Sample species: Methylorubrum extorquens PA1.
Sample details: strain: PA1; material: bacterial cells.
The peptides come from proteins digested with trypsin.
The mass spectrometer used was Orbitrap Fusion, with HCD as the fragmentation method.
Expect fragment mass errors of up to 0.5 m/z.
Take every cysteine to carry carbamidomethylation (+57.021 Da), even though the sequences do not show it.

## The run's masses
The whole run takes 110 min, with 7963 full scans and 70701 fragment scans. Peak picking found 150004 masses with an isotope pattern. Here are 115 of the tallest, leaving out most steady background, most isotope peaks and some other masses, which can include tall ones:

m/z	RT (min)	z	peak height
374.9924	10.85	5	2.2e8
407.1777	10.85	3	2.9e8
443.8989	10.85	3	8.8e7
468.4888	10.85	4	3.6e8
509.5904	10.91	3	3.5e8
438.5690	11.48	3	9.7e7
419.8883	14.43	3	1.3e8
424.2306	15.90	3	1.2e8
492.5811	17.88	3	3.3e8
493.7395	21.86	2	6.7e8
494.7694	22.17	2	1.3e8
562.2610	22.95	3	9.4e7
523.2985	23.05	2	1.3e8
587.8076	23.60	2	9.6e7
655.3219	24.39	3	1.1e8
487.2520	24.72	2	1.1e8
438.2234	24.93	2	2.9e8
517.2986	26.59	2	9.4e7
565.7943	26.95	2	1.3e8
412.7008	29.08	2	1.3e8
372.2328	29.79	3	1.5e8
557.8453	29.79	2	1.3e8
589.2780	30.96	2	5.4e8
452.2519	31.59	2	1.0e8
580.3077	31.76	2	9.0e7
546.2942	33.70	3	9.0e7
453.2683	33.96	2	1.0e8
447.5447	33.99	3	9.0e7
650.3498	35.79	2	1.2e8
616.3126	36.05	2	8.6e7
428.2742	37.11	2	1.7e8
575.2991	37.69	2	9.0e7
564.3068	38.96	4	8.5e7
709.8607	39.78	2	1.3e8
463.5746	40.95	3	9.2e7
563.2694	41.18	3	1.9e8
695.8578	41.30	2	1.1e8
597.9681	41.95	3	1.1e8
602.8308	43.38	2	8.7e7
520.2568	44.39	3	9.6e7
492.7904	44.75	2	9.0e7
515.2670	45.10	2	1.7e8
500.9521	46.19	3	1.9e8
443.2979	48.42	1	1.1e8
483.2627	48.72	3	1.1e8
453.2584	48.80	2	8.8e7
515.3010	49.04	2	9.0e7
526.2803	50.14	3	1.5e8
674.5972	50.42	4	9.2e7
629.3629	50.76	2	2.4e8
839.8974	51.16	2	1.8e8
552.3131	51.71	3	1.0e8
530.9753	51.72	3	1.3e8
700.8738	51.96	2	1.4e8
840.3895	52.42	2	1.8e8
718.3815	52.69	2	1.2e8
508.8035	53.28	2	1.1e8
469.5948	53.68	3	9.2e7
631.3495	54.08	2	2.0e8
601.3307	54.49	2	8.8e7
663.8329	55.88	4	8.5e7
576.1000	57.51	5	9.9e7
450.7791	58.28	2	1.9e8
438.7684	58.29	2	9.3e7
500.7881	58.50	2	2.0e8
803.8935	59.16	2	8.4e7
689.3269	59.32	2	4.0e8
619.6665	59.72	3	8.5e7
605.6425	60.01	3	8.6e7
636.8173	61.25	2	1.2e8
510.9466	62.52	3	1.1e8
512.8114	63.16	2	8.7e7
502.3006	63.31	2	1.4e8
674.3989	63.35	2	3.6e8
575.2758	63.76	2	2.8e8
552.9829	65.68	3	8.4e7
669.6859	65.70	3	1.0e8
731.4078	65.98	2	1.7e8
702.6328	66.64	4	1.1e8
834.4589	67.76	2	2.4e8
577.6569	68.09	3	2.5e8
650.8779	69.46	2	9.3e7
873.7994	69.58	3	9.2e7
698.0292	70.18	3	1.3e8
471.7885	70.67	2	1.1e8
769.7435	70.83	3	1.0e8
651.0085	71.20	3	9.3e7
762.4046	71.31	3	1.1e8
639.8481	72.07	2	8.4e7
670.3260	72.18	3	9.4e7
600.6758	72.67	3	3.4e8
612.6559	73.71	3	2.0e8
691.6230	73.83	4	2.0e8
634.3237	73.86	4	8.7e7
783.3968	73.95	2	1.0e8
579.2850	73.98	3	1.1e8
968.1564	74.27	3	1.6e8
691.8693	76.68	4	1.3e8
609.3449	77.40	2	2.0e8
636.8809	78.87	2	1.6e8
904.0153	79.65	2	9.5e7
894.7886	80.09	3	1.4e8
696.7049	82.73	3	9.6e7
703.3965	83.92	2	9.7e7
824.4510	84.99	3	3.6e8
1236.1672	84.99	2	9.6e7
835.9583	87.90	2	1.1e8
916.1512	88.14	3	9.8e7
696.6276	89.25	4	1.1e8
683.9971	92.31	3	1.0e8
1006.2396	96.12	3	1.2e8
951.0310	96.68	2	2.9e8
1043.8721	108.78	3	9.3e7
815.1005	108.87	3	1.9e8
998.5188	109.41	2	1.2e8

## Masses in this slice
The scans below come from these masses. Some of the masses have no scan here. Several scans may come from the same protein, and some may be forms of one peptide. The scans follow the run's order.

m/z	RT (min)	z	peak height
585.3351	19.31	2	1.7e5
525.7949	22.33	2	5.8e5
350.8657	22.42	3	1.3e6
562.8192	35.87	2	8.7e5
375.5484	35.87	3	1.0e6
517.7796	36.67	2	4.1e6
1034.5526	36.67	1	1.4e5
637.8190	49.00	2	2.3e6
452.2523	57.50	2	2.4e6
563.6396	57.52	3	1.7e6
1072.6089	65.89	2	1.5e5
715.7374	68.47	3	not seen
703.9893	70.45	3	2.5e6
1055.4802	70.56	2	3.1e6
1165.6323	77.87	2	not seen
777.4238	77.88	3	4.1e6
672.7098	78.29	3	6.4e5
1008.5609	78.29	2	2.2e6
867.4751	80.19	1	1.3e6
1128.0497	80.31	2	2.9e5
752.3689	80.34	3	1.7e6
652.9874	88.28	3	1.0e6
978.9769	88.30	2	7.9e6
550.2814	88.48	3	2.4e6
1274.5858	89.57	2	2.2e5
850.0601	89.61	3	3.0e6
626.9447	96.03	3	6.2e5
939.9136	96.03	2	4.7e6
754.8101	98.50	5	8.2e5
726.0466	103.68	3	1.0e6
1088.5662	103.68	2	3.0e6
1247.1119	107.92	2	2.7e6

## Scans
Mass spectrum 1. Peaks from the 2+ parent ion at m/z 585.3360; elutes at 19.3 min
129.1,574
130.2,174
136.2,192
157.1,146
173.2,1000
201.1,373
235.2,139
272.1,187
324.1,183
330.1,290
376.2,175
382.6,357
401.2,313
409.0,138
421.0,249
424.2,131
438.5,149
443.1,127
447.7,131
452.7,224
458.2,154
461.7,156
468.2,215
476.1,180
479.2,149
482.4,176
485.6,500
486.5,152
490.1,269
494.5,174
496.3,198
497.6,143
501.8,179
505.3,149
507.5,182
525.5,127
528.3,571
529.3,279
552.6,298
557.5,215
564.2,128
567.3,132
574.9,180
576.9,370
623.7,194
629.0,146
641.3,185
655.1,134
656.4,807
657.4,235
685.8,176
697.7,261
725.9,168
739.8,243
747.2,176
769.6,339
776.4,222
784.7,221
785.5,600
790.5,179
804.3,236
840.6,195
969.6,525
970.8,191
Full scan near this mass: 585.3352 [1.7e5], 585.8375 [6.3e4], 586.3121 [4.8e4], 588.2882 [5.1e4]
First choice: TVEALKAANPR
Est. probability: 0.99
From: Hopanoid biosynthesis associated radical SAM protein HpnJ (hpnJ, A0A1S1P5S0, Methylorubrum extorquens)
Peak labels:
272.1	y(2) +PR
528.3	y(5) +AAN
656.4	y(6) +K
769.6	y(7) +L
840.6	y(8) +A
969.6	y(9) +E
485.6	y(9)^2
201.1	b(2) +TV
330.1	b(3) +E
401.2	b(4) +A
157.1	y(1)-18
496.3	b(5)-18
173.2	a(2)
657.4	y(6) 13C
970.8	y(9) 13C

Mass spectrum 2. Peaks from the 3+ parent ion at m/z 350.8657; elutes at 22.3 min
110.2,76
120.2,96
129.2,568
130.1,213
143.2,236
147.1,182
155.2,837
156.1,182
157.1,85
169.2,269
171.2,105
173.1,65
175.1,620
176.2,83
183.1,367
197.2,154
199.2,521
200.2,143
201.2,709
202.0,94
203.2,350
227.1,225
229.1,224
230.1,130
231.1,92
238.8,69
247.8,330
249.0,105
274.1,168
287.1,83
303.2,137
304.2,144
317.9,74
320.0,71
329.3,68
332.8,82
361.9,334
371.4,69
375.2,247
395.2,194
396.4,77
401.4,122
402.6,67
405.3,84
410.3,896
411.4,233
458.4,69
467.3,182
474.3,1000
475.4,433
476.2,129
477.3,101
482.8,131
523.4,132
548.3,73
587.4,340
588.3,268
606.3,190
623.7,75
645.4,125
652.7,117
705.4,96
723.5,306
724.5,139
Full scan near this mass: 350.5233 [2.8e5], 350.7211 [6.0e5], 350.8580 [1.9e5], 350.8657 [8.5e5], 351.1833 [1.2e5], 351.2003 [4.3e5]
First choice: VEVAEKFTK
Est. probability: 0.99
From: Hopanoid biosynthesis associated radical SAM protein HpnJ (hpnJ, A0A1S1P5S0, Methylorubrum extorquens)
Peak labels:
147.1	y(1) +K
395.2	y(3) +FT
523.4	y(4) +K
723.5	y(6) +AE
229.1	b(2) +VE
129.2	y(1)-18
201.2	a(2)
120.2	immonium F
724.5	y(6) 13C

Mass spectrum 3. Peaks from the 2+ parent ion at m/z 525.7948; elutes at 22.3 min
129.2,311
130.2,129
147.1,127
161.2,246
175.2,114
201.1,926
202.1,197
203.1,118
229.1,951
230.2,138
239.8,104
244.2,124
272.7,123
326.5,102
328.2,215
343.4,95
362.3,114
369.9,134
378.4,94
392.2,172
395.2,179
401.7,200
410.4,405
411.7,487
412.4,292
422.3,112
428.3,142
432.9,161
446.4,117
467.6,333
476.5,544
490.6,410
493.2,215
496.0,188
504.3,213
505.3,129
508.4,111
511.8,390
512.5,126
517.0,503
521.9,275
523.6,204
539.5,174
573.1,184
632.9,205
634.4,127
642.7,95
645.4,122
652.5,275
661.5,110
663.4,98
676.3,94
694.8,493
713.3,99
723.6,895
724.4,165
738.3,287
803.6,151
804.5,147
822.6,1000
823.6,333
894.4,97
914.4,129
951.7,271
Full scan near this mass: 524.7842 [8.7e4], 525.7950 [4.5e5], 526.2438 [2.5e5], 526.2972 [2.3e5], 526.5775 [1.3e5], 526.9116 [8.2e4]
The same neutral mass as scan 2, at another charge and at about the same time. The peaks in common include that scan's b(2), y(1), y(3), y(4) and y(6).
First choice: VEVAEKFTK
Est. probability: 0.99
From: Hopanoid biosynthesis associated radical SAM protein HpnJ (hpnJ, A0A1S1P5S0, Methylorubrum extorquens)
Peak labels:
147.1	y(1) +K
395.2	y(3) +FT
523.6	y(4) +K
652.5	y(5) +E
723.6	y(6) +A
362.3	y(6)^2
822.6	y(7) +V
411.7	y(7)^2
951.7	y(8) +E
476.5	y(8)^2
229.1	b(2) +VE
328.2	b(3) +V
803.6	b(7)
129.2	y(1)-18
201.1	a(2)
517.0	precursor-18^2
724.4	y(6) 13C
823.6	y(7) 13C

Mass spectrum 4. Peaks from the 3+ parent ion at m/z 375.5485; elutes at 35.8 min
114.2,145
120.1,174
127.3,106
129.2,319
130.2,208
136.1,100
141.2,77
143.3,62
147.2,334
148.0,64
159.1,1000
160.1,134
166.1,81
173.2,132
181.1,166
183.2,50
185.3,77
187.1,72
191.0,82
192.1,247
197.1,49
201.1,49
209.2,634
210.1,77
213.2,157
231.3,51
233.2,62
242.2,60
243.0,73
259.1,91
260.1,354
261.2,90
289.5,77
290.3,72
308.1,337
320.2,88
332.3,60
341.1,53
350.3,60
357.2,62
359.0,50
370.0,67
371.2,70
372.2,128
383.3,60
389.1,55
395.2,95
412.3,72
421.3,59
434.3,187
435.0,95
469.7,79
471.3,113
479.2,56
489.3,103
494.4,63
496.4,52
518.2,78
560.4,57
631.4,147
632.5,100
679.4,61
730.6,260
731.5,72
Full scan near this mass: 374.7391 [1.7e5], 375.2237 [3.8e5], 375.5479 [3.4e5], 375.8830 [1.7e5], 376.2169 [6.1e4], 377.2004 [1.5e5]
First choice: SVAHVIEEIK
Est. probability: 0.99
From: Hopanoid biosynthesis associated radical SAM protein HpnJ (hpnJ, A0A1S1P5S0, Methylorubrum extorquens)
Peak labels:
147.2	y(1) +K
260.1	y(2) +I
518.2	y(4) +EE
631.4	y(5) +I
730.6	y(6) +V
434.3	y(7)^2 +H
187.1	b(2) +SV
395.2	b(4) +AH
494.4	b(5) +V
129.2	y(1)-18
242.2	y(2)-18
159.1	a(2)
731.5	y(6) 13C

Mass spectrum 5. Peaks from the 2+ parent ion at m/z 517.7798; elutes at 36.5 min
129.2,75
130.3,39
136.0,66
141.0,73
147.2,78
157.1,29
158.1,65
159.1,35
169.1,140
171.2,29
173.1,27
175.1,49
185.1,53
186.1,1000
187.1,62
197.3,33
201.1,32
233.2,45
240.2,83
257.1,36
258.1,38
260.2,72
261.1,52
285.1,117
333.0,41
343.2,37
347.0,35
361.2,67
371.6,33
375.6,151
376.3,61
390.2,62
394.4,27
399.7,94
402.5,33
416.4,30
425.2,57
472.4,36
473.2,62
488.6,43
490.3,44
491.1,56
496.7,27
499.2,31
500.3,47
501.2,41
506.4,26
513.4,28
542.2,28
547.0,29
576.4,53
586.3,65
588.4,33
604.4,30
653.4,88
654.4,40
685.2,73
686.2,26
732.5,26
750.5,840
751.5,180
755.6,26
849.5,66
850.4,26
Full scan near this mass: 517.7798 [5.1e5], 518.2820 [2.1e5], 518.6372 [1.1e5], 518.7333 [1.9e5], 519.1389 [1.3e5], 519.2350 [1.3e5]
First choice: ANVPYETLK
Est. probability: 0.99
From: Hopanoid biosynthesis associated radical SAM protein HpnJ (hpnJ, A0A1S1P5S0, Methylorubrum extorquens)
Peak labels:
147.2	y(1) +K
260.2	y(2) +L
361.2	y(3) +T
490.3	y(4) +E
653.4	y(5) +Y
750.5	y(6) +P
375.6	y(6)^2
849.5	y(7) +V
186.1	b(2) +AN
285.1	b(3) +V
343.2	y(3)-18
472.4	y(4)-18
732.5	y(6)-18
169.1	b(2)-17
158.1	a(2)
136.0	immonium Y
654.4	y(5) 13C
751.5	y(6) 13C
850.4	y(7) 13C

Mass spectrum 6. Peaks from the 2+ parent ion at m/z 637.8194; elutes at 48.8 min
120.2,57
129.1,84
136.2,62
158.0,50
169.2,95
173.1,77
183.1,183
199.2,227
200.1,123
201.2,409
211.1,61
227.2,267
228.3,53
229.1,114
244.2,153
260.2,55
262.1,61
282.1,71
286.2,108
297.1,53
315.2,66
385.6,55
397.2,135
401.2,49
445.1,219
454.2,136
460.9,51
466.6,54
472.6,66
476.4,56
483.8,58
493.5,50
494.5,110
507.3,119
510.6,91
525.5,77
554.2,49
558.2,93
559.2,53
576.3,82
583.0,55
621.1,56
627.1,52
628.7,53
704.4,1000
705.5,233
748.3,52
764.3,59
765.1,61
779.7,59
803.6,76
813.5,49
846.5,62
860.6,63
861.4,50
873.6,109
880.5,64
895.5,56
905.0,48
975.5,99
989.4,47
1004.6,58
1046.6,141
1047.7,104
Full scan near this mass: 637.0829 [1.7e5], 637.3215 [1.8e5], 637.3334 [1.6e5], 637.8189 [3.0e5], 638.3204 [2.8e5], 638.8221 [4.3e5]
First choice: EVADGVPMSEIK
Est. probability: 0.99
From: Hopanoid biosynthesis associated radical SAM protein HpnJ (hpnJ, A0A1S1P5S0, Methylorubrum extorquens)
Peak labels:
260.2	y(2) +IK
476.4	y(4) +SE
704.4	y(6) +PM
803.6	y(7) +V
860.6	y(8) +G
975.5	y(9) +D
1046.6	y(10) +A
229.1	b(2) +EV
129.1	y(1)-18
211.1	b(2)-18
282.1	b(3)-18
397.2	b(4)-18
454.2	b(5)-18
201.2	a(2)
705.5	y(6) 13C
1047.7	y(10) 13C

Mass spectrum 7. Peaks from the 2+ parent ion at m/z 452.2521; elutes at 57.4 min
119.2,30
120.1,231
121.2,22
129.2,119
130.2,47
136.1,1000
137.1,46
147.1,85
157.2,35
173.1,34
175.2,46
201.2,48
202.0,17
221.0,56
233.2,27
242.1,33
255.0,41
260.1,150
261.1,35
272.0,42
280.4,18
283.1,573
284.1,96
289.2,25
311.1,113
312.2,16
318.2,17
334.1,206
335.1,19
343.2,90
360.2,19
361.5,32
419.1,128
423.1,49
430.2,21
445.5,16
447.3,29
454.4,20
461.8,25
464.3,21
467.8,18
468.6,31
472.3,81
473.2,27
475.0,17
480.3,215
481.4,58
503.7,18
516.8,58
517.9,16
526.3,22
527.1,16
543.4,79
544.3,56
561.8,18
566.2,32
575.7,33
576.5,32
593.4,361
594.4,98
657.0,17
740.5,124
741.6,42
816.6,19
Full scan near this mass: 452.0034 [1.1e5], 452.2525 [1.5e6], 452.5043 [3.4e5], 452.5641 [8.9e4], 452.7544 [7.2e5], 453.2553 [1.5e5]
First choice: YFIGYLK
Est. probability: 0.99
From: Hopanoid biosynthesis associated radical SAM protein HpnJ (hpnJ, A0A1S1P5S0, Methylorubrum extorquens)
Peak labels:
147.1	y(1) +K
260.1	y(2) +L
423.1	y(3) +Y
480.3	y(4) +G
593.4	y(5) +I
740.5	y(6) +F
311.1	b(2) +YF
129.2	y(1)-18
242.1	y(2)-18
283.1	a(2)
120.1	immonium F
594.4	y(5) 13C
741.6	y(6) 13C

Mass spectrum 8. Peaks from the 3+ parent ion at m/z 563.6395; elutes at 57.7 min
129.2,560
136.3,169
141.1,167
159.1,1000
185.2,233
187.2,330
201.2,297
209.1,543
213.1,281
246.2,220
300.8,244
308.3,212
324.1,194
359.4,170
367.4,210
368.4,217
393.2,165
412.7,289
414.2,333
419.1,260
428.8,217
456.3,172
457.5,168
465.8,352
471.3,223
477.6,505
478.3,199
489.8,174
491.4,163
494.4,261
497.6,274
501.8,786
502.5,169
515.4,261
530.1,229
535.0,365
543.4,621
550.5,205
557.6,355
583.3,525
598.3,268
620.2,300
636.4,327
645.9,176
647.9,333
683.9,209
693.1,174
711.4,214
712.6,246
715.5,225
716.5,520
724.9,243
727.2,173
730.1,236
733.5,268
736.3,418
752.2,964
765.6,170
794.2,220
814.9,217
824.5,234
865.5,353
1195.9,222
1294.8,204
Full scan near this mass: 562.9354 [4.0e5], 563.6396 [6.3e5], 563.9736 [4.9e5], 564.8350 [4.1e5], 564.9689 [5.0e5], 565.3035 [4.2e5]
Compared with scan 4, this peptide measures about 564.27 Da heavier. Recurring here: scan 4's b(2) and b(5). Moved by the same mass, divided by the ion's charge: scan 4's y(1) to 711.4 (y(5) here), y(2) to 824.5 (y(6) here), y(5) to 1195.9 (y(9) here), y(6) to 1294.8 (y(10) here), y(7)^2 to 716.5 (y(11)^2 here).
First choice: SVAHVIEEIKYCLK
Est. probability: 0.99
From: Hopanoid biosynthesis associated radical SAM protein HpnJ (hpnJ, A0A1S1P5S0, Methylorubrum extorquens)
Peak labels:
583.3	y(4)
711.4	y(5) +K
824.5	y(6) +I
412.7	y(6)^2
1195.9	y(9) +IEE
598.3	y(9)^2
1294.8	y(10) +V
647.9	y(10)^2
716.5	y(11)^2 +H
752.2	y(12)^2 +A
501.8	y(12)^3
535.0	y(13)^3 +V
187.2	b(2) +SV
494.4	b(5) +AHV
736.3	b(7) +IE
865.5	b(8) +E
489.8	b(9)^2 +I
715.5	b(12)^2 +KYC
129.2	y(1)-18
159.1	a(2)
477.6	y(7)^2 or b(12)^3
557.6	precursor-18^3
136.3	immonium Y

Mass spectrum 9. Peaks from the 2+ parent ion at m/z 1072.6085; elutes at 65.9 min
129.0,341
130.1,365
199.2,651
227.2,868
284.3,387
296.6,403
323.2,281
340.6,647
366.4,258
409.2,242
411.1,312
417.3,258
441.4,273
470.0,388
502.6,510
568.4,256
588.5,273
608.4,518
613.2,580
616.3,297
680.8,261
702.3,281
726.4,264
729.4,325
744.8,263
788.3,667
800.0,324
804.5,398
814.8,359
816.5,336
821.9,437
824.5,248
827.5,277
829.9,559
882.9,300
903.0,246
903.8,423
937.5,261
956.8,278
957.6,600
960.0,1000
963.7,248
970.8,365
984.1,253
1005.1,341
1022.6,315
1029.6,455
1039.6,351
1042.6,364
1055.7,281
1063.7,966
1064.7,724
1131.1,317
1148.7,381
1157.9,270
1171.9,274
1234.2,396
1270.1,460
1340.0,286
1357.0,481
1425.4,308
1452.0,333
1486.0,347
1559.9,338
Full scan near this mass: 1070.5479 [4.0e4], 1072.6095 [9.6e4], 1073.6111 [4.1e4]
First choice: LLLVGYESGNQQILNNIKK
Est. probability: 0.99
From: Hopanoid biosynthesis associated radical SAM protein HpnJ (hpnJ, A0A1S1P5S0, Methylorubrum extorquens)
Peak labels:
502.6	y(4)
616.3	y(5) +N
729.4	y(6) +L
970.8	y(8) +QI
1270.1	y(11) +GNQ
1357.0	y(12) +S
1486.0	y(13) +E
903.0	y(16)^2 +VGY
960.0	y(17)^2 +L
227.2	b(2) +LL
340.6	b(3) +L
1340.0	y(12)-17
1157.9	b(11)-17
199.2	a(2)
1063.7	precursor-18^2

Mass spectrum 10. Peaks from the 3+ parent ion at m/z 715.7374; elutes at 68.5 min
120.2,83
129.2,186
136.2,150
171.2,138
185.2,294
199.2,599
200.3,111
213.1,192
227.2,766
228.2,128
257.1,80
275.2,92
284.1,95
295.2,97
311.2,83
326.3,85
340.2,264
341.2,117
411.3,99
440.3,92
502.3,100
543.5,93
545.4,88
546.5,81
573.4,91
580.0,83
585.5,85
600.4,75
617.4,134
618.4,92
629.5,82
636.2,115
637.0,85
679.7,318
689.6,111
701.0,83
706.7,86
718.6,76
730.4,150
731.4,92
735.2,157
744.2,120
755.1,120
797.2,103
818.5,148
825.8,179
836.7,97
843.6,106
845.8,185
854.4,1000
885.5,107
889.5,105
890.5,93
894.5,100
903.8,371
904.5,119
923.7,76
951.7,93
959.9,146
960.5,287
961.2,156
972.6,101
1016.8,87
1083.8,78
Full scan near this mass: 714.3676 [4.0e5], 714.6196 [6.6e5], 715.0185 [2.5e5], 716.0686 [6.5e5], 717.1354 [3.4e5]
Against scan 9, this peptide measures about 0.99 Da heavier. The peaks in common include scan 9's b(2), b(3), y(4) and y(17)^2.
First choice: LLLVGYESGNQQILN(deam)NIKK
Est. probability: 0.90
Runners-up: LLLVGYESGNQQILNN(deam)IKK [0.10]
From: Hopanoid biosynthesis associated radical SAM protein HpnJ (hpnJ, A0A1S1P5S0, Methylorubrum extorquens)
Peak labels (best match):
275.2	y(2) +KK
502.3	y(4) +NI
617.4	y(5) +N(deam)
730.4	y(6) +L
843.6	y(7) +I
636.2	y(11)^2
679.7	y(12)^2 +S
744.2	y(13)^2 +E
825.8	y(14)^2 +Y
854.4	y(15)^2 +G
903.8	y(16)^2 +V
959.9	y(17)^2 +L
1016.8	y(18)^2 +L
227.2	b(2) +LL
340.2	b(3) +L
257.1	y(2)-18
600.4	y(5)-17
199.2	a(2)
136.2	immonium Y
731.4	y(6) 13C

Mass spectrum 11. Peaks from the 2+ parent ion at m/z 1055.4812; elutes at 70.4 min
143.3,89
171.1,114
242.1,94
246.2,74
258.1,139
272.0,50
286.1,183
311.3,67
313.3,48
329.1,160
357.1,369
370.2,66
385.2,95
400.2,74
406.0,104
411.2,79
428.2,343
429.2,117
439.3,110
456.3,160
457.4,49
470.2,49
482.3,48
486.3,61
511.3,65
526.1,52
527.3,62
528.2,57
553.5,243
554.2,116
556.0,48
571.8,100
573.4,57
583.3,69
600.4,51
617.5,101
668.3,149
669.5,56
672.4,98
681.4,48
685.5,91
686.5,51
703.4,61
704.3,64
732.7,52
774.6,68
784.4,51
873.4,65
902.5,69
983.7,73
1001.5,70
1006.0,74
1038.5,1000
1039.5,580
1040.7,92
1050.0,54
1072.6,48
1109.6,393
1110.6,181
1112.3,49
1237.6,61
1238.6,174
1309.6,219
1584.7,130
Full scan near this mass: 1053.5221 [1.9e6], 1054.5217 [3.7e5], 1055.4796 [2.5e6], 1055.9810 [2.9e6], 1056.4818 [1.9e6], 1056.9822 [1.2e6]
First choice: VAVDAAGSMAQAPCIDFCAR
Est. probability: 0.99
From: Hopanoid biosynthesis associated radical SAM protein HpnJ (hpnJ, A0A1S1P5S0, Methylorubrum extorquens)
Peak labels:
246.2	y(2) +AR
406.0	y(3) +C
553.5	y(4) +F
668.3	y(5) +D
1038.5	y(8) +PCI
1109.6	y(9) +A
1237.6	y(10) +Q
1006.0	y(19)^2
171.1	b(2) +VA
385.2	b(4) +VD
456.3	b(5) +A
527.3	b(6) +A
873.4	b(10)
1001.5	b(11) +Q
1072.6	b(12) +A
784.4	b(9)-18
983.7	b(11)-18
143.3	a(2)
242.1	a(3)
357.1	a(4)
428.2	a(5)
774.6	a(9)
457.4	b(5) 13C
669.5	y(5) 13C
1039.5	y(8) 13C
1110.6	y(9) 13C

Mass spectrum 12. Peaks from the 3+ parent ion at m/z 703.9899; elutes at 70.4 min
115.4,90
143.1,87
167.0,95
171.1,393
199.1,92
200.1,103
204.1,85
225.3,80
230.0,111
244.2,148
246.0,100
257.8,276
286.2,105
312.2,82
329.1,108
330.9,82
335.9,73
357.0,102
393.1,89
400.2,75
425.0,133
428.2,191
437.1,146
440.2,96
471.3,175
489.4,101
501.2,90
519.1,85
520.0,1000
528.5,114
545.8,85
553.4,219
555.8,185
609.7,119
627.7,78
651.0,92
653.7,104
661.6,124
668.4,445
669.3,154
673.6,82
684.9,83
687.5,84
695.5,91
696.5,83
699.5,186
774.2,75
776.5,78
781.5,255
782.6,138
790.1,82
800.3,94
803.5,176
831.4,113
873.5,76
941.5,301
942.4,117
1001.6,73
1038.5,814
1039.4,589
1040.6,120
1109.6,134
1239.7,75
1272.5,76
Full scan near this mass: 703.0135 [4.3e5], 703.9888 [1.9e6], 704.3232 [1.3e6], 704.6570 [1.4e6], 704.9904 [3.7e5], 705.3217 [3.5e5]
Same neutral mass as scan 11, at another charge and at about the same time. Recurring here: scan 11's b(2), b(10), b(11), y(4), y(5), y(8) and y(9).
First choice: VAVDAAGSMAQAPCIDFCAR
Est. probability: 0.90
From: Hopanoid biosynthesis associated radical SAM protein HpnJ (hpnJ, A0A1S1P5S0, Methylorubrum extorquens)
Peak labels:
553.4	y(4)
668.4	y(5) +D
781.5	y(6) +I
941.5	y(7) +C
471.3	y(7)^2
1038.5	y(8) +P
520.0	y(8)^2
1109.6	y(9) +A
171.1	b(2) +VA
873.5	b(10)
1001.6	b(11) +Q
501.2	b(11)^2
669.3	y(5) 13C
782.6	y(6) 13C
942.4	y(7) 13C
1039.4	y(8) 13C

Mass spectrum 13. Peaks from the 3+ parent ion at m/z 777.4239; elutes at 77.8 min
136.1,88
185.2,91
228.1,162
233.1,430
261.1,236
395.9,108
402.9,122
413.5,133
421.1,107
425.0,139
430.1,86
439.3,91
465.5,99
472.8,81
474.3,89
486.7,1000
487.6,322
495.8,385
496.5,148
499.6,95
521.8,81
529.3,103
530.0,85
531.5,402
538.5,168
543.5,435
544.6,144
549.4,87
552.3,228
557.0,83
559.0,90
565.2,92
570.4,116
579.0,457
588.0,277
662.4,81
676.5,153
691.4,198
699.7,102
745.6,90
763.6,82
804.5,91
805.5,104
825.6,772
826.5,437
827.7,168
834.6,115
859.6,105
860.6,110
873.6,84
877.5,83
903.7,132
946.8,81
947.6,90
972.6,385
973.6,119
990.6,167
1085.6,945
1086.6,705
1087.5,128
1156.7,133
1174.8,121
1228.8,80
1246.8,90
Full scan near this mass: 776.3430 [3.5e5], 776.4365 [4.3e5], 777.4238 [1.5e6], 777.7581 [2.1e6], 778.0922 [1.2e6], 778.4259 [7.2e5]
First choice: INPHTIQVSLAAPYPGTFLYK
Est. probability: 0.99
From: Hopanoid biosynthesis associated radical SAM protein HpnJ (hpnJ, A0A1S1P5S0, Methylorubrum extorquens)
Peak labels:
570.4	y(4)
825.6	y(7) +PGT
413.5	y(7)^2
1085.6	y(9) +PY
1156.7	y(10) +A
579.0	y(10)^2
228.1	b(2) +IN
676.5	b(6)
804.5	b(7) +Q
402.9	b(7)^2
903.7	b(8) +V
990.6	b(9) +S
495.8	b(9)^2
1174.8	b(11) +LA
588.0	b(11)^2
972.6	b(9)-18
1228.8	b(12)-17
543.5	y(9)^2 or b(10)-18^2
552.3	b(10)^2 or y(4)-18
136.1	immonium Y
826.5	y(7) 13C
1086.6	y(9) 13C

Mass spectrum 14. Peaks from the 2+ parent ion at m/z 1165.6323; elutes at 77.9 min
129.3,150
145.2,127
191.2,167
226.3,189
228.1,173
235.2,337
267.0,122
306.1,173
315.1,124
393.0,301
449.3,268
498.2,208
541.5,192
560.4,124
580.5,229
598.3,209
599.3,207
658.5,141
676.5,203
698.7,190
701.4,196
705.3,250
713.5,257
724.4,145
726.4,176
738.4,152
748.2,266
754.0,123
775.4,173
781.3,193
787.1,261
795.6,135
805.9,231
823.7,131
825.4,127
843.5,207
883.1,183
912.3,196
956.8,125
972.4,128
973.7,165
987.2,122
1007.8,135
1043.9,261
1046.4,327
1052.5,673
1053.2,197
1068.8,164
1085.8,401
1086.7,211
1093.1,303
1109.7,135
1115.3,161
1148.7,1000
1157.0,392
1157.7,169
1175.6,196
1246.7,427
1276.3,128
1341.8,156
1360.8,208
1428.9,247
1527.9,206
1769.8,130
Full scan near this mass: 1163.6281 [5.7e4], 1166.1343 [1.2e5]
Same neutral mass as scan 13, in a different charge state and at about the same time. The peaks in common include that scan's b(2), b(6), y(7) and y(9).
First choice: INPHTIQVSLAAPYPGTFLYK
Est. probability: 0.90
From: Hopanoid biosynthesis associated radical SAM protein HpnJ (hpnJ, A0A1S1P5S0, Methylorubrum extorquens)
Peak labels:
825.4	y(7)
1085.8	y(9) +PY
1052.5	y(19)^2
228.1	b(2) +IN
676.5	b(6)
658.5	b(6)-18
972.4	b(9)-18
973.7	b(9)-17
1157.7	b(11)-17
1157.0	precursor-18^2
1086.7	y(9) 13C

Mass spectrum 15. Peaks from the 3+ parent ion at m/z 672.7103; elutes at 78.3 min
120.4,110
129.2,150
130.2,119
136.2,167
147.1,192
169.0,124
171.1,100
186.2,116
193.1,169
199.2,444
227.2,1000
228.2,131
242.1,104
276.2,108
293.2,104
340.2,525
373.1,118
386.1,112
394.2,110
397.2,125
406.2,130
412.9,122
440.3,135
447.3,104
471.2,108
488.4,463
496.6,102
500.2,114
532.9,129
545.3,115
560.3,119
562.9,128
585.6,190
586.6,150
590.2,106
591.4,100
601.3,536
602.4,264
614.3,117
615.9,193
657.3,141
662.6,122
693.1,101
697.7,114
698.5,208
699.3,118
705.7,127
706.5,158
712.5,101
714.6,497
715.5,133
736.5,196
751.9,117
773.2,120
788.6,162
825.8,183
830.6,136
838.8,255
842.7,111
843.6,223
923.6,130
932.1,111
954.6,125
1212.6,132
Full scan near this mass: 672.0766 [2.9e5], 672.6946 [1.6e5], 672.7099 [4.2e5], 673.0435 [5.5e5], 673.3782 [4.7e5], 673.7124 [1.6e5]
Against scan 9, this peptide measures about 128.09 Da lighter. Recurring here: that scan's b(2) and b(3). Moved by the same mass, divided by the ion's charge: that scan's y(5) to 488.4 (y(4) here), y(6) to 601.3 (y(5) here), y(16)^2 to 838.8 (y(15)^2 here).
First choice: LLLVGYESGNQQILNNIK
Est. probability: 0.99
From: Hopanoid biosynthesis associated radical SAM protein HpnJ (hpnJ, A0A1S1P5S0, Methylorubrum extorquens)
Peak labels:
147.1	y(1) +K
488.4	y(4) +NNI
601.3	y(5) +L
714.6	y(6) +I
838.8	y(15)^2
227.2	b(2) +LL
340.2	b(3) +L
788.6	b(7)
129.2	y(1)-18
242.1	y(2)-18
471.2	y(4)-17
199.2	a(2)
136.2	immonium Y
602.4	y(5) 13C
715.5	y(6) 13C

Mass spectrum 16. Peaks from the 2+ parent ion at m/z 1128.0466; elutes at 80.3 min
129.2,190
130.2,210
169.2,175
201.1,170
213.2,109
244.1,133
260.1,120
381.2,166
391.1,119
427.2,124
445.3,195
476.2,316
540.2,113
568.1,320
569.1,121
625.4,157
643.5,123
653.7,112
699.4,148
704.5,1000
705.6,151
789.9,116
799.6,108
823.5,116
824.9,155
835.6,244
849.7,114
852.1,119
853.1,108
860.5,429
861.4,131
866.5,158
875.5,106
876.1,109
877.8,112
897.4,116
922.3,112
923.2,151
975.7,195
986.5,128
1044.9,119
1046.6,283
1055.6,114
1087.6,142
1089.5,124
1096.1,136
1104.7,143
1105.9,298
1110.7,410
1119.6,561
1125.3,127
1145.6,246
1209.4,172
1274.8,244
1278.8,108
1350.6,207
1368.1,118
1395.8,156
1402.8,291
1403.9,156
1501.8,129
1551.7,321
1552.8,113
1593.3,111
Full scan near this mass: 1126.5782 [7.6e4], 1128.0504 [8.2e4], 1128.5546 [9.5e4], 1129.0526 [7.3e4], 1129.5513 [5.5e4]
Compared with scan 6, the neutral mass is about 980.45 Da heavier. The peaks in common include that scan's y(2), y(4), y(6), y(8), y(9) and y(10).
First choice: NEFDFTVKEVADGVPMSEIK
Est. probability: 0.99
From: Hopanoid biosynthesis associated radical SAM protein HpnJ (hpnJ, A0A1S1P5S0, Methylorubrum extorquens)
Peak labels:
260.1	y(2) +IK
476.2	y(4) +SE
704.5	y(6) +PM
860.5	y(8) +GV
975.7	y(9) +D
1046.6	y(10) +A
1145.6	y(11) +V
1274.8	y(12) +E
1402.8	y(13) +K
1501.8	y(14) +V
875.5	y(16)^2 +FT
244.1	b(2) +NE
391.1	b(3) +F
1110.7	b(9)
1395.8	b(12) +VAD
1551.7	b(14) +GV
129.2	y(1)-18
130.2	y(1)-17
835.6	b(7)-18
625.4	a(5)
705.6	y(6) 13C
861.4	y(8) 13C
1403.9	y(13) 13C
1552.8	b(14) 13C

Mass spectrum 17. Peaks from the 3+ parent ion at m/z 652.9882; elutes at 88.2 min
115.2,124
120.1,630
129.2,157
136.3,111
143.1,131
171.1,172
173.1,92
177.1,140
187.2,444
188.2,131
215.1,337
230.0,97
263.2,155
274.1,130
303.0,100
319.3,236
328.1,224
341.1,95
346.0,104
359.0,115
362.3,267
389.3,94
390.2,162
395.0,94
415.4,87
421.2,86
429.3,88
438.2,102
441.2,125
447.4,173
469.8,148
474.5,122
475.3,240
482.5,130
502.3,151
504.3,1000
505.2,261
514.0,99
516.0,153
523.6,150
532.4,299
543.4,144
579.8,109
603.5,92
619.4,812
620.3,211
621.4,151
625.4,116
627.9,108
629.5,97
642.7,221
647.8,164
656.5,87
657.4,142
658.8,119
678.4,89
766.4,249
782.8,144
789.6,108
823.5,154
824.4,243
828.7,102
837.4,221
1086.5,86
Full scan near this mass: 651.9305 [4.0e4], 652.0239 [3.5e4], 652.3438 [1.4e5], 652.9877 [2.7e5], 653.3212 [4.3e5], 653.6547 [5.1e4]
First choice: TLFLQAPTFDGFDGGAGSR
Est. probability: 0.99
From: Hopanoid biosynthesis associated radical SAM protein HpnJ (hpnJ, A0A1S1P5S0, Methylorubrum extorquens)
Peak labels:
319.3	y(3) +GSR
390.2	y(4) +A
447.4	y(5) +G
504.3	y(6) +G
619.4	y(7) +D
766.4	y(8) +F
823.5	y(9) +G
469.8	y(10)^2 +D
543.4	y(11)^2 +F
642.7	y(13)^2 +PT
215.1	b(2) +TL
362.3	b(3) +F
475.3	b(4) +L
603.5	b(5) +Q
429.3	y(5)-18
656.5	b(6)-18
657.4	b(6)-17
187.2	a(2)
120.1	immonium F
505.2	y(6) 13C
620.3	y(7) 13C

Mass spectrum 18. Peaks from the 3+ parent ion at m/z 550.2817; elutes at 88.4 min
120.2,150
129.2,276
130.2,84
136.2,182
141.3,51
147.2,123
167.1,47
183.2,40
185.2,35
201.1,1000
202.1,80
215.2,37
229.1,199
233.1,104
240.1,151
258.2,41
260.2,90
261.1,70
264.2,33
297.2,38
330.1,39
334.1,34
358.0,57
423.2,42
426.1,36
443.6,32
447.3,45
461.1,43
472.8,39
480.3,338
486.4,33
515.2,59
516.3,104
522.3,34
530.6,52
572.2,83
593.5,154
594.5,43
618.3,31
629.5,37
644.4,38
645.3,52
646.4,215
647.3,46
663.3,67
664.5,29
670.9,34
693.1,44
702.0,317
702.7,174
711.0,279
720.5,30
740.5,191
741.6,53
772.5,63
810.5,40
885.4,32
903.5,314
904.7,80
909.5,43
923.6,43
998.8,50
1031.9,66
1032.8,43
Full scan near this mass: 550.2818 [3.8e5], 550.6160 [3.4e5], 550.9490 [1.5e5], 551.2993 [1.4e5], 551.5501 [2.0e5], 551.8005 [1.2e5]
Compared with scan 7, the neutral mass is about 745.33 Da heavier. The peaks in common include that scan's y(1), y(2), y(3), y(4), y(5) and y(6).
First choice: DLEMEKYFIGYLK
Est. probability: 0.99
From: Hopanoid biosynthesis associated radical SAM protein HpnJ (hpnJ, A0A1S1P5S0, Methylorubrum extorquens)
Peak labels:
147.2	y(1) +K
260.2	y(2) +L
423.2	y(3) +Y
480.3	y(4) +G
593.5	y(5) +I
297.2	y(5)^2
740.5	y(6) +F
903.5	y(7) +Y
516.3	y(8)^2 +K
646.4	y(10)^2 +ME
711.0	y(11)^2 +E
229.1	b(2) +DL
618.3	b(5) +EME
909.5	b(7) +KY
129.2	y(1)-18
702.0	y(11)-18^2
201.1	a(2)
120.2	immonium F
136.2	immonium Y
594.5	y(5) 13C
741.6	y(6) 13C
904.7	y(7) 13C

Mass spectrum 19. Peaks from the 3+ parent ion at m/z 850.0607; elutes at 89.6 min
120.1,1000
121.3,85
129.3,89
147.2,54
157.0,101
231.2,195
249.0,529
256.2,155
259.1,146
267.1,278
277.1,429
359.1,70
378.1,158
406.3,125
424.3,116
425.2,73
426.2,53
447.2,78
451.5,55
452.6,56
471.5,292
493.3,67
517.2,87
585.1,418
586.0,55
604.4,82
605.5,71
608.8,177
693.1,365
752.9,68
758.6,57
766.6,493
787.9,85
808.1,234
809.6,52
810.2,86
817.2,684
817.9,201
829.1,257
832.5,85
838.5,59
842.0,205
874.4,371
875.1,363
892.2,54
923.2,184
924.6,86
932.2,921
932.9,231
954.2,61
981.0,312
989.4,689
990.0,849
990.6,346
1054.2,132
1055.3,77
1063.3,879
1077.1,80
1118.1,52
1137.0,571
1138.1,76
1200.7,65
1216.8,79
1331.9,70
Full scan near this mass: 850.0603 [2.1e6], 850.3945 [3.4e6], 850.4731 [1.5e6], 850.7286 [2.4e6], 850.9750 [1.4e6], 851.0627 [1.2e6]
First choice: EFFFDDDTFTDNLPRAEEIAR
Est. probability: 0.99
From: Hopanoid biosynthesis associated radical SAM protein HpnJ (hpnJ, A0A1S1P5S0, Methylorubrum extorquens)
Peak labels:
359.1	y(3) +IAR
471.5	y(8)^2
585.1	y(10)^2 +NL
693.1	y(12)^2 +TD
766.6	y(13)^2 +F
817.2	y(14)^2 +T
874.4	y(15)^2 +D
932.2	y(16)^2 +D
989.4	y(17)^2 +D
1063.3	y(18)^2 +F
1137.0	y(19)^2 +F
277.1	b(2) +EF
424.3	b(3) +F
157.0	y(1)-18
924.6	y(8)-17
808.1	y(14)-18^2
1054.2	y(18)-18^2
259.1	b(2)-18
406.3	b(3)-18
249.0	a(2)
120.1	immonium F

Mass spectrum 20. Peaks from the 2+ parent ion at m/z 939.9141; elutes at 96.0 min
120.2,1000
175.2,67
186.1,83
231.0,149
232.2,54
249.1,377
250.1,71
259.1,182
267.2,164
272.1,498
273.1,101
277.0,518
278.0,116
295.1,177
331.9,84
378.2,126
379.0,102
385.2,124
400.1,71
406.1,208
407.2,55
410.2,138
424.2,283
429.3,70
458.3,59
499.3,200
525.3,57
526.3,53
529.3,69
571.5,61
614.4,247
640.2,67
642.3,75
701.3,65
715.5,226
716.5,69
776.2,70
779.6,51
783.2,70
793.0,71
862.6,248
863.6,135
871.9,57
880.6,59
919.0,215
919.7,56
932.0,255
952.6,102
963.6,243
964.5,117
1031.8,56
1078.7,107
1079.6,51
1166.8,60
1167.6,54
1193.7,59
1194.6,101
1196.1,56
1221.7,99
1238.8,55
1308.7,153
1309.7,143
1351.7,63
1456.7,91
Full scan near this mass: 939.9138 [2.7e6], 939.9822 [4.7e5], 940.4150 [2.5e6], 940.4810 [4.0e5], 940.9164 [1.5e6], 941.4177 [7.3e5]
First choice: EFFFDDDTFTDNLPR
Est. probability: 0.99
From: Hopanoid biosynthesis associated radical SAM protein HpnJ (hpnJ, A0A1S1P5S0, Methylorubrum extorquens)
Peak labels:
175.2	y(1) +R
272.1	y(2) +P
385.2	y(3) +L
499.3	y(4) +N
614.4	y(5) +D
715.5	y(6) +T
862.6	y(7) +F
963.6	y(8) +T
1078.7	y(9) +D
1193.7	y(10) +D
1308.7	y(11) +D
277.0	b(2) +EF
424.2	b(3) +F
571.5	b(4) +F
793.0	y(13)-18^2
259.1	b(2)-18
406.1	b(3)-18
783.2	b(6)-18
249.1	a(2)
120.2	immonium F
407.2	b(3)-18 13C
716.5	y(6) 13C
863.6	y(7) 13C
964.5	y(8) 13C
1079.6	y(9) 13C
1309.7	y(11) 13C

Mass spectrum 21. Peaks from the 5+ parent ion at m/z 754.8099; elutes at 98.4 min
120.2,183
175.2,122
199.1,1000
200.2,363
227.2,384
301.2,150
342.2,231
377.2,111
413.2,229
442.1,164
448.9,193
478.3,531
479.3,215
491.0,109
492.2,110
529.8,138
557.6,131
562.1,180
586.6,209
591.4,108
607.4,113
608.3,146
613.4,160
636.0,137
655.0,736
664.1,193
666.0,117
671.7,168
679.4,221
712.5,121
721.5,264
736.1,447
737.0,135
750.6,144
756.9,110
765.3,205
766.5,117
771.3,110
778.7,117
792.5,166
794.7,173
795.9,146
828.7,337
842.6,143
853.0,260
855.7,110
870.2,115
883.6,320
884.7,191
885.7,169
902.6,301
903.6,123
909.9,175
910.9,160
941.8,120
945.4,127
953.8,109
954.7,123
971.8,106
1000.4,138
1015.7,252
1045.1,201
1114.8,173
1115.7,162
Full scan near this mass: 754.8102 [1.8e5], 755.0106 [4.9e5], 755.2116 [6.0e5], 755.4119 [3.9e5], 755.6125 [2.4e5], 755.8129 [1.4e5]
First choice: LIDAPPHNIKLEEIVAQANDFDLVVLHTSVPSFK
Est. probability: 0.99
From: Hopanoid biosynthesis associated radical SAM protein HpnJ (hpnJ, A0A1S1P5S0, Methylorubrum extorquens)
Peak labels:
478.3	y(4)
765.3	y(7) +TSV
902.6	y(8) +H
1015.7	y(9) +L
1114.8	y(10) +V
721.5	y(13)^2 +DLV
945.4	y(17)^2
227.2	b(2) +LI
342.2	b(3) +D
413.2	b(4) +A
736.1	b(13)^2
792.5	b(14)^2 +I
941.8	b(17)^2 +VAQ
199.1	a(2)
664.1	y(12)^2 or y(6)
120.2	immonium F
479.3	y(4) 13C
903.6	y(8) 13C

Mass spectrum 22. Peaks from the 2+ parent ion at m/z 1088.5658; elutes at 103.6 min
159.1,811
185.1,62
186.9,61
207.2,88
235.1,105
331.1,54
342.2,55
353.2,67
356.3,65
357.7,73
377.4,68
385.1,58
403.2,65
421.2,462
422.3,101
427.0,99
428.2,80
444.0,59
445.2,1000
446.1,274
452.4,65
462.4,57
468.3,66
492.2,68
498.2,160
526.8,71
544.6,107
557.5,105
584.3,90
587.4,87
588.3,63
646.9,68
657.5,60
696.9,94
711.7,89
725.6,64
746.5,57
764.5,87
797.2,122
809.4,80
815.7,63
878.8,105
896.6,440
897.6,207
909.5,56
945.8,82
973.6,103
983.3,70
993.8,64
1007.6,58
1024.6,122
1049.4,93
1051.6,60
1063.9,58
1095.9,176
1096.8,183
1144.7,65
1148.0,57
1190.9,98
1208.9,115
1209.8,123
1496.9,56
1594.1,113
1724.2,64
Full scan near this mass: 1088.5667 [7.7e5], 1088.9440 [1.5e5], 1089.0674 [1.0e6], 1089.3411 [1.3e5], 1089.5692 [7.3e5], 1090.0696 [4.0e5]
First choice: SFWYPTWLAQPAALVPNSK
Est. probability: 0.99
From: Hopanoid biosynthesis associated radical SAM protein HpnJ (hpnJ, A0A1S1P5S0, Methylorubrum extorquens)
Peak labels:
445.2	y(4)
544.6	y(5) +V
657.5	y(6) +L
896.6	y(9) +PAA
1024.6	y(10) +Q
1095.9	y(11) +A
1208.9	y(12) +L
797.2	y(15)^2 +PTW
878.8	y(16)^2 +Y
235.1	b(2) +SF
421.2	b(3) +W
584.3	b(4) +Y
331.1	y(3)-17
1007.6	y(10)-17
403.2	b(3)-18
764.5	b(6)-18
207.2	a(2)
159.1	immonium W
422.3	b(3) 13C
446.1	y(4) 13C
897.6	y(9) 13C

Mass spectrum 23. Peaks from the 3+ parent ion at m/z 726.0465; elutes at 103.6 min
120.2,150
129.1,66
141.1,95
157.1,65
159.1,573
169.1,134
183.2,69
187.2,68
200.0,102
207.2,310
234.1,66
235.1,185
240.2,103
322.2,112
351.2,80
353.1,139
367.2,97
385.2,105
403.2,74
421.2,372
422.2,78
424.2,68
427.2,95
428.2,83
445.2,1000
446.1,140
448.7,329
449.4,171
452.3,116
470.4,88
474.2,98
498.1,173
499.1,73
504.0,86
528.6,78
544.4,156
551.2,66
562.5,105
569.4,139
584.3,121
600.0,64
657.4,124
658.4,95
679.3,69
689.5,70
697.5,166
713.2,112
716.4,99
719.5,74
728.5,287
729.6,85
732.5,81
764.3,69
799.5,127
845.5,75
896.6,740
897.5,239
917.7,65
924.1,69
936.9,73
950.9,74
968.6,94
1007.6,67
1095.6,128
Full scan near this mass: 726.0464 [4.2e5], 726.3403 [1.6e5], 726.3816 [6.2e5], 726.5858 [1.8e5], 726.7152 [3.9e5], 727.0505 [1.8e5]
Same neutral mass as scan 22, at another charge and at about the same time. Shared peaks include scan 22's b(2), b(3), b(4), y(4), y(5), y(6), y(9) and y(11).
First choice: SFWYPTWLAQPAALVPNSK
Est. probability: 0.99
From: Hopanoid biosynthesis associated radical SAM protein HpnJ (hpnJ, A0A1S1P5S0, Methylorubrum extorquens)
Peak labels:
234.1	y(2) +SK
445.2	y(4) +PN
544.4	y(5) +V
657.4	y(6) +L
728.5	y(7) +A
799.5	y(8) +A
896.6	y(9) +P
448.7	y(9)^2
1095.6	y(11) +AQ
235.1	b(2) +SF
421.2	b(3) +W
584.3	b(4) +Y
129.1	y(1)-18
427.2	y(4)-18
504.0	y(10)-18^2
403.2	b(3)-18
764.3	b(6)-18
207.2	a(2)
120.2	immonium F
159.1	immonium W
422.2	b(3) 13C
446.1	y(4) 13C
729.6	y(7) 13C
897.5	y(9) 13C

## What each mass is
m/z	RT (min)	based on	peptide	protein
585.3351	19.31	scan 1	TVEALKAANPR	hpnJ
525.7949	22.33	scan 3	VEVAEKFTK	hpnJ
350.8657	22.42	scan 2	VEVAEKFTK	hpnJ
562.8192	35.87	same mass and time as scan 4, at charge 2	SVAHVIEEIK	hpnJ
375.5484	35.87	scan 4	SVAHVIEEIK	hpnJ
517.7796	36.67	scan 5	ANVPYETLK	hpnJ
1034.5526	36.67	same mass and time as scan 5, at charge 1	ANVPYETLK	hpnJ
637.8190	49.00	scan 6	EVADGVPMSEIK	hpnJ
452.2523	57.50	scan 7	YFIGYLK	hpnJ
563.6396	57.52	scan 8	SVAHVIEEIKYCLK	hpnJ
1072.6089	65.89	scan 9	LLLVGYESGNQQILNNIKK	hpnJ
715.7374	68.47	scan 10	LLLVGYESGNQQILN(deam)NIKK (site uncertain)	hpnJ
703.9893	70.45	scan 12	VAVDAAGSMAQAPCIDFCAR	hpnJ
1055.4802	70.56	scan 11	VAVDAAGSMAQAPCIDFCAR	hpnJ
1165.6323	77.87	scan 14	INPHTIQVSLAAPYPGTFLYK	hpnJ
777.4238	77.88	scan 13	INPHTIQVSLAAPYPGTFLYK	hpnJ
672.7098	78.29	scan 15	LLLVGYESGNQQILNNIK	hpnJ
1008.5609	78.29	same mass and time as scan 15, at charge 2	LLLVGYESGNQQILNNIK	hpnJ
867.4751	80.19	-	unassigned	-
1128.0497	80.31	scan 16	NEFDFTVKEVADGVPMSEIK	hpnJ
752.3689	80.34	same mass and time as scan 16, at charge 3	NEFDFTVKEVADGVPMSEIK	hpnJ
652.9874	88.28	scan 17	TLFLQAPTFDGFDGGAGSR	hpnJ
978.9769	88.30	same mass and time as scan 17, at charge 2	TLFLQAPTFDGFDGGAGSR	hpnJ
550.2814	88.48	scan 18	DLEMEKYFIGYLK	hpnJ
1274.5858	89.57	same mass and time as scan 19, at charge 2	EFFFDDDTFTDNLPRAEEIAR	hpnJ
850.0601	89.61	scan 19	EFFFDDDTFTDNLPRAEEIAR	hpnJ
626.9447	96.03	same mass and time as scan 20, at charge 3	EFFFDDDTFTDNLPR	hpnJ
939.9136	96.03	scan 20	EFFFDDDTFTDNLPR	hpnJ
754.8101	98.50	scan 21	LIDAPPHNIKLEEIVAQANDFDLVVLHTSVPSFK	hpnJ
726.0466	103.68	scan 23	SFWYPTWLAQPAALVPNSK	hpnJ
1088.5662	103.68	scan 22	SFWYPTWLAQPAALVPNSK	hpnJ
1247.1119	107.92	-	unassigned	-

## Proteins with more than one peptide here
- Scans 1, 2, 3, 4, 5, 6, 7, 8, 9, 10, 11, 12, 13, 14, 15, 16, 17, 18, 19, 20, 21, 22 and 23: 18 peptides of Hopanoid biosynthesis associated radical SAM protein HpnJ (hpnJ, A0A1S1P5S0, Methylorubrum extorquens). These scans cover residues 3-21, 30-82, 87-97, 107-146, 182-194, 228-241, 248-268, 283-291, 300-318, 322-330 and 365-385 of its 474 residues.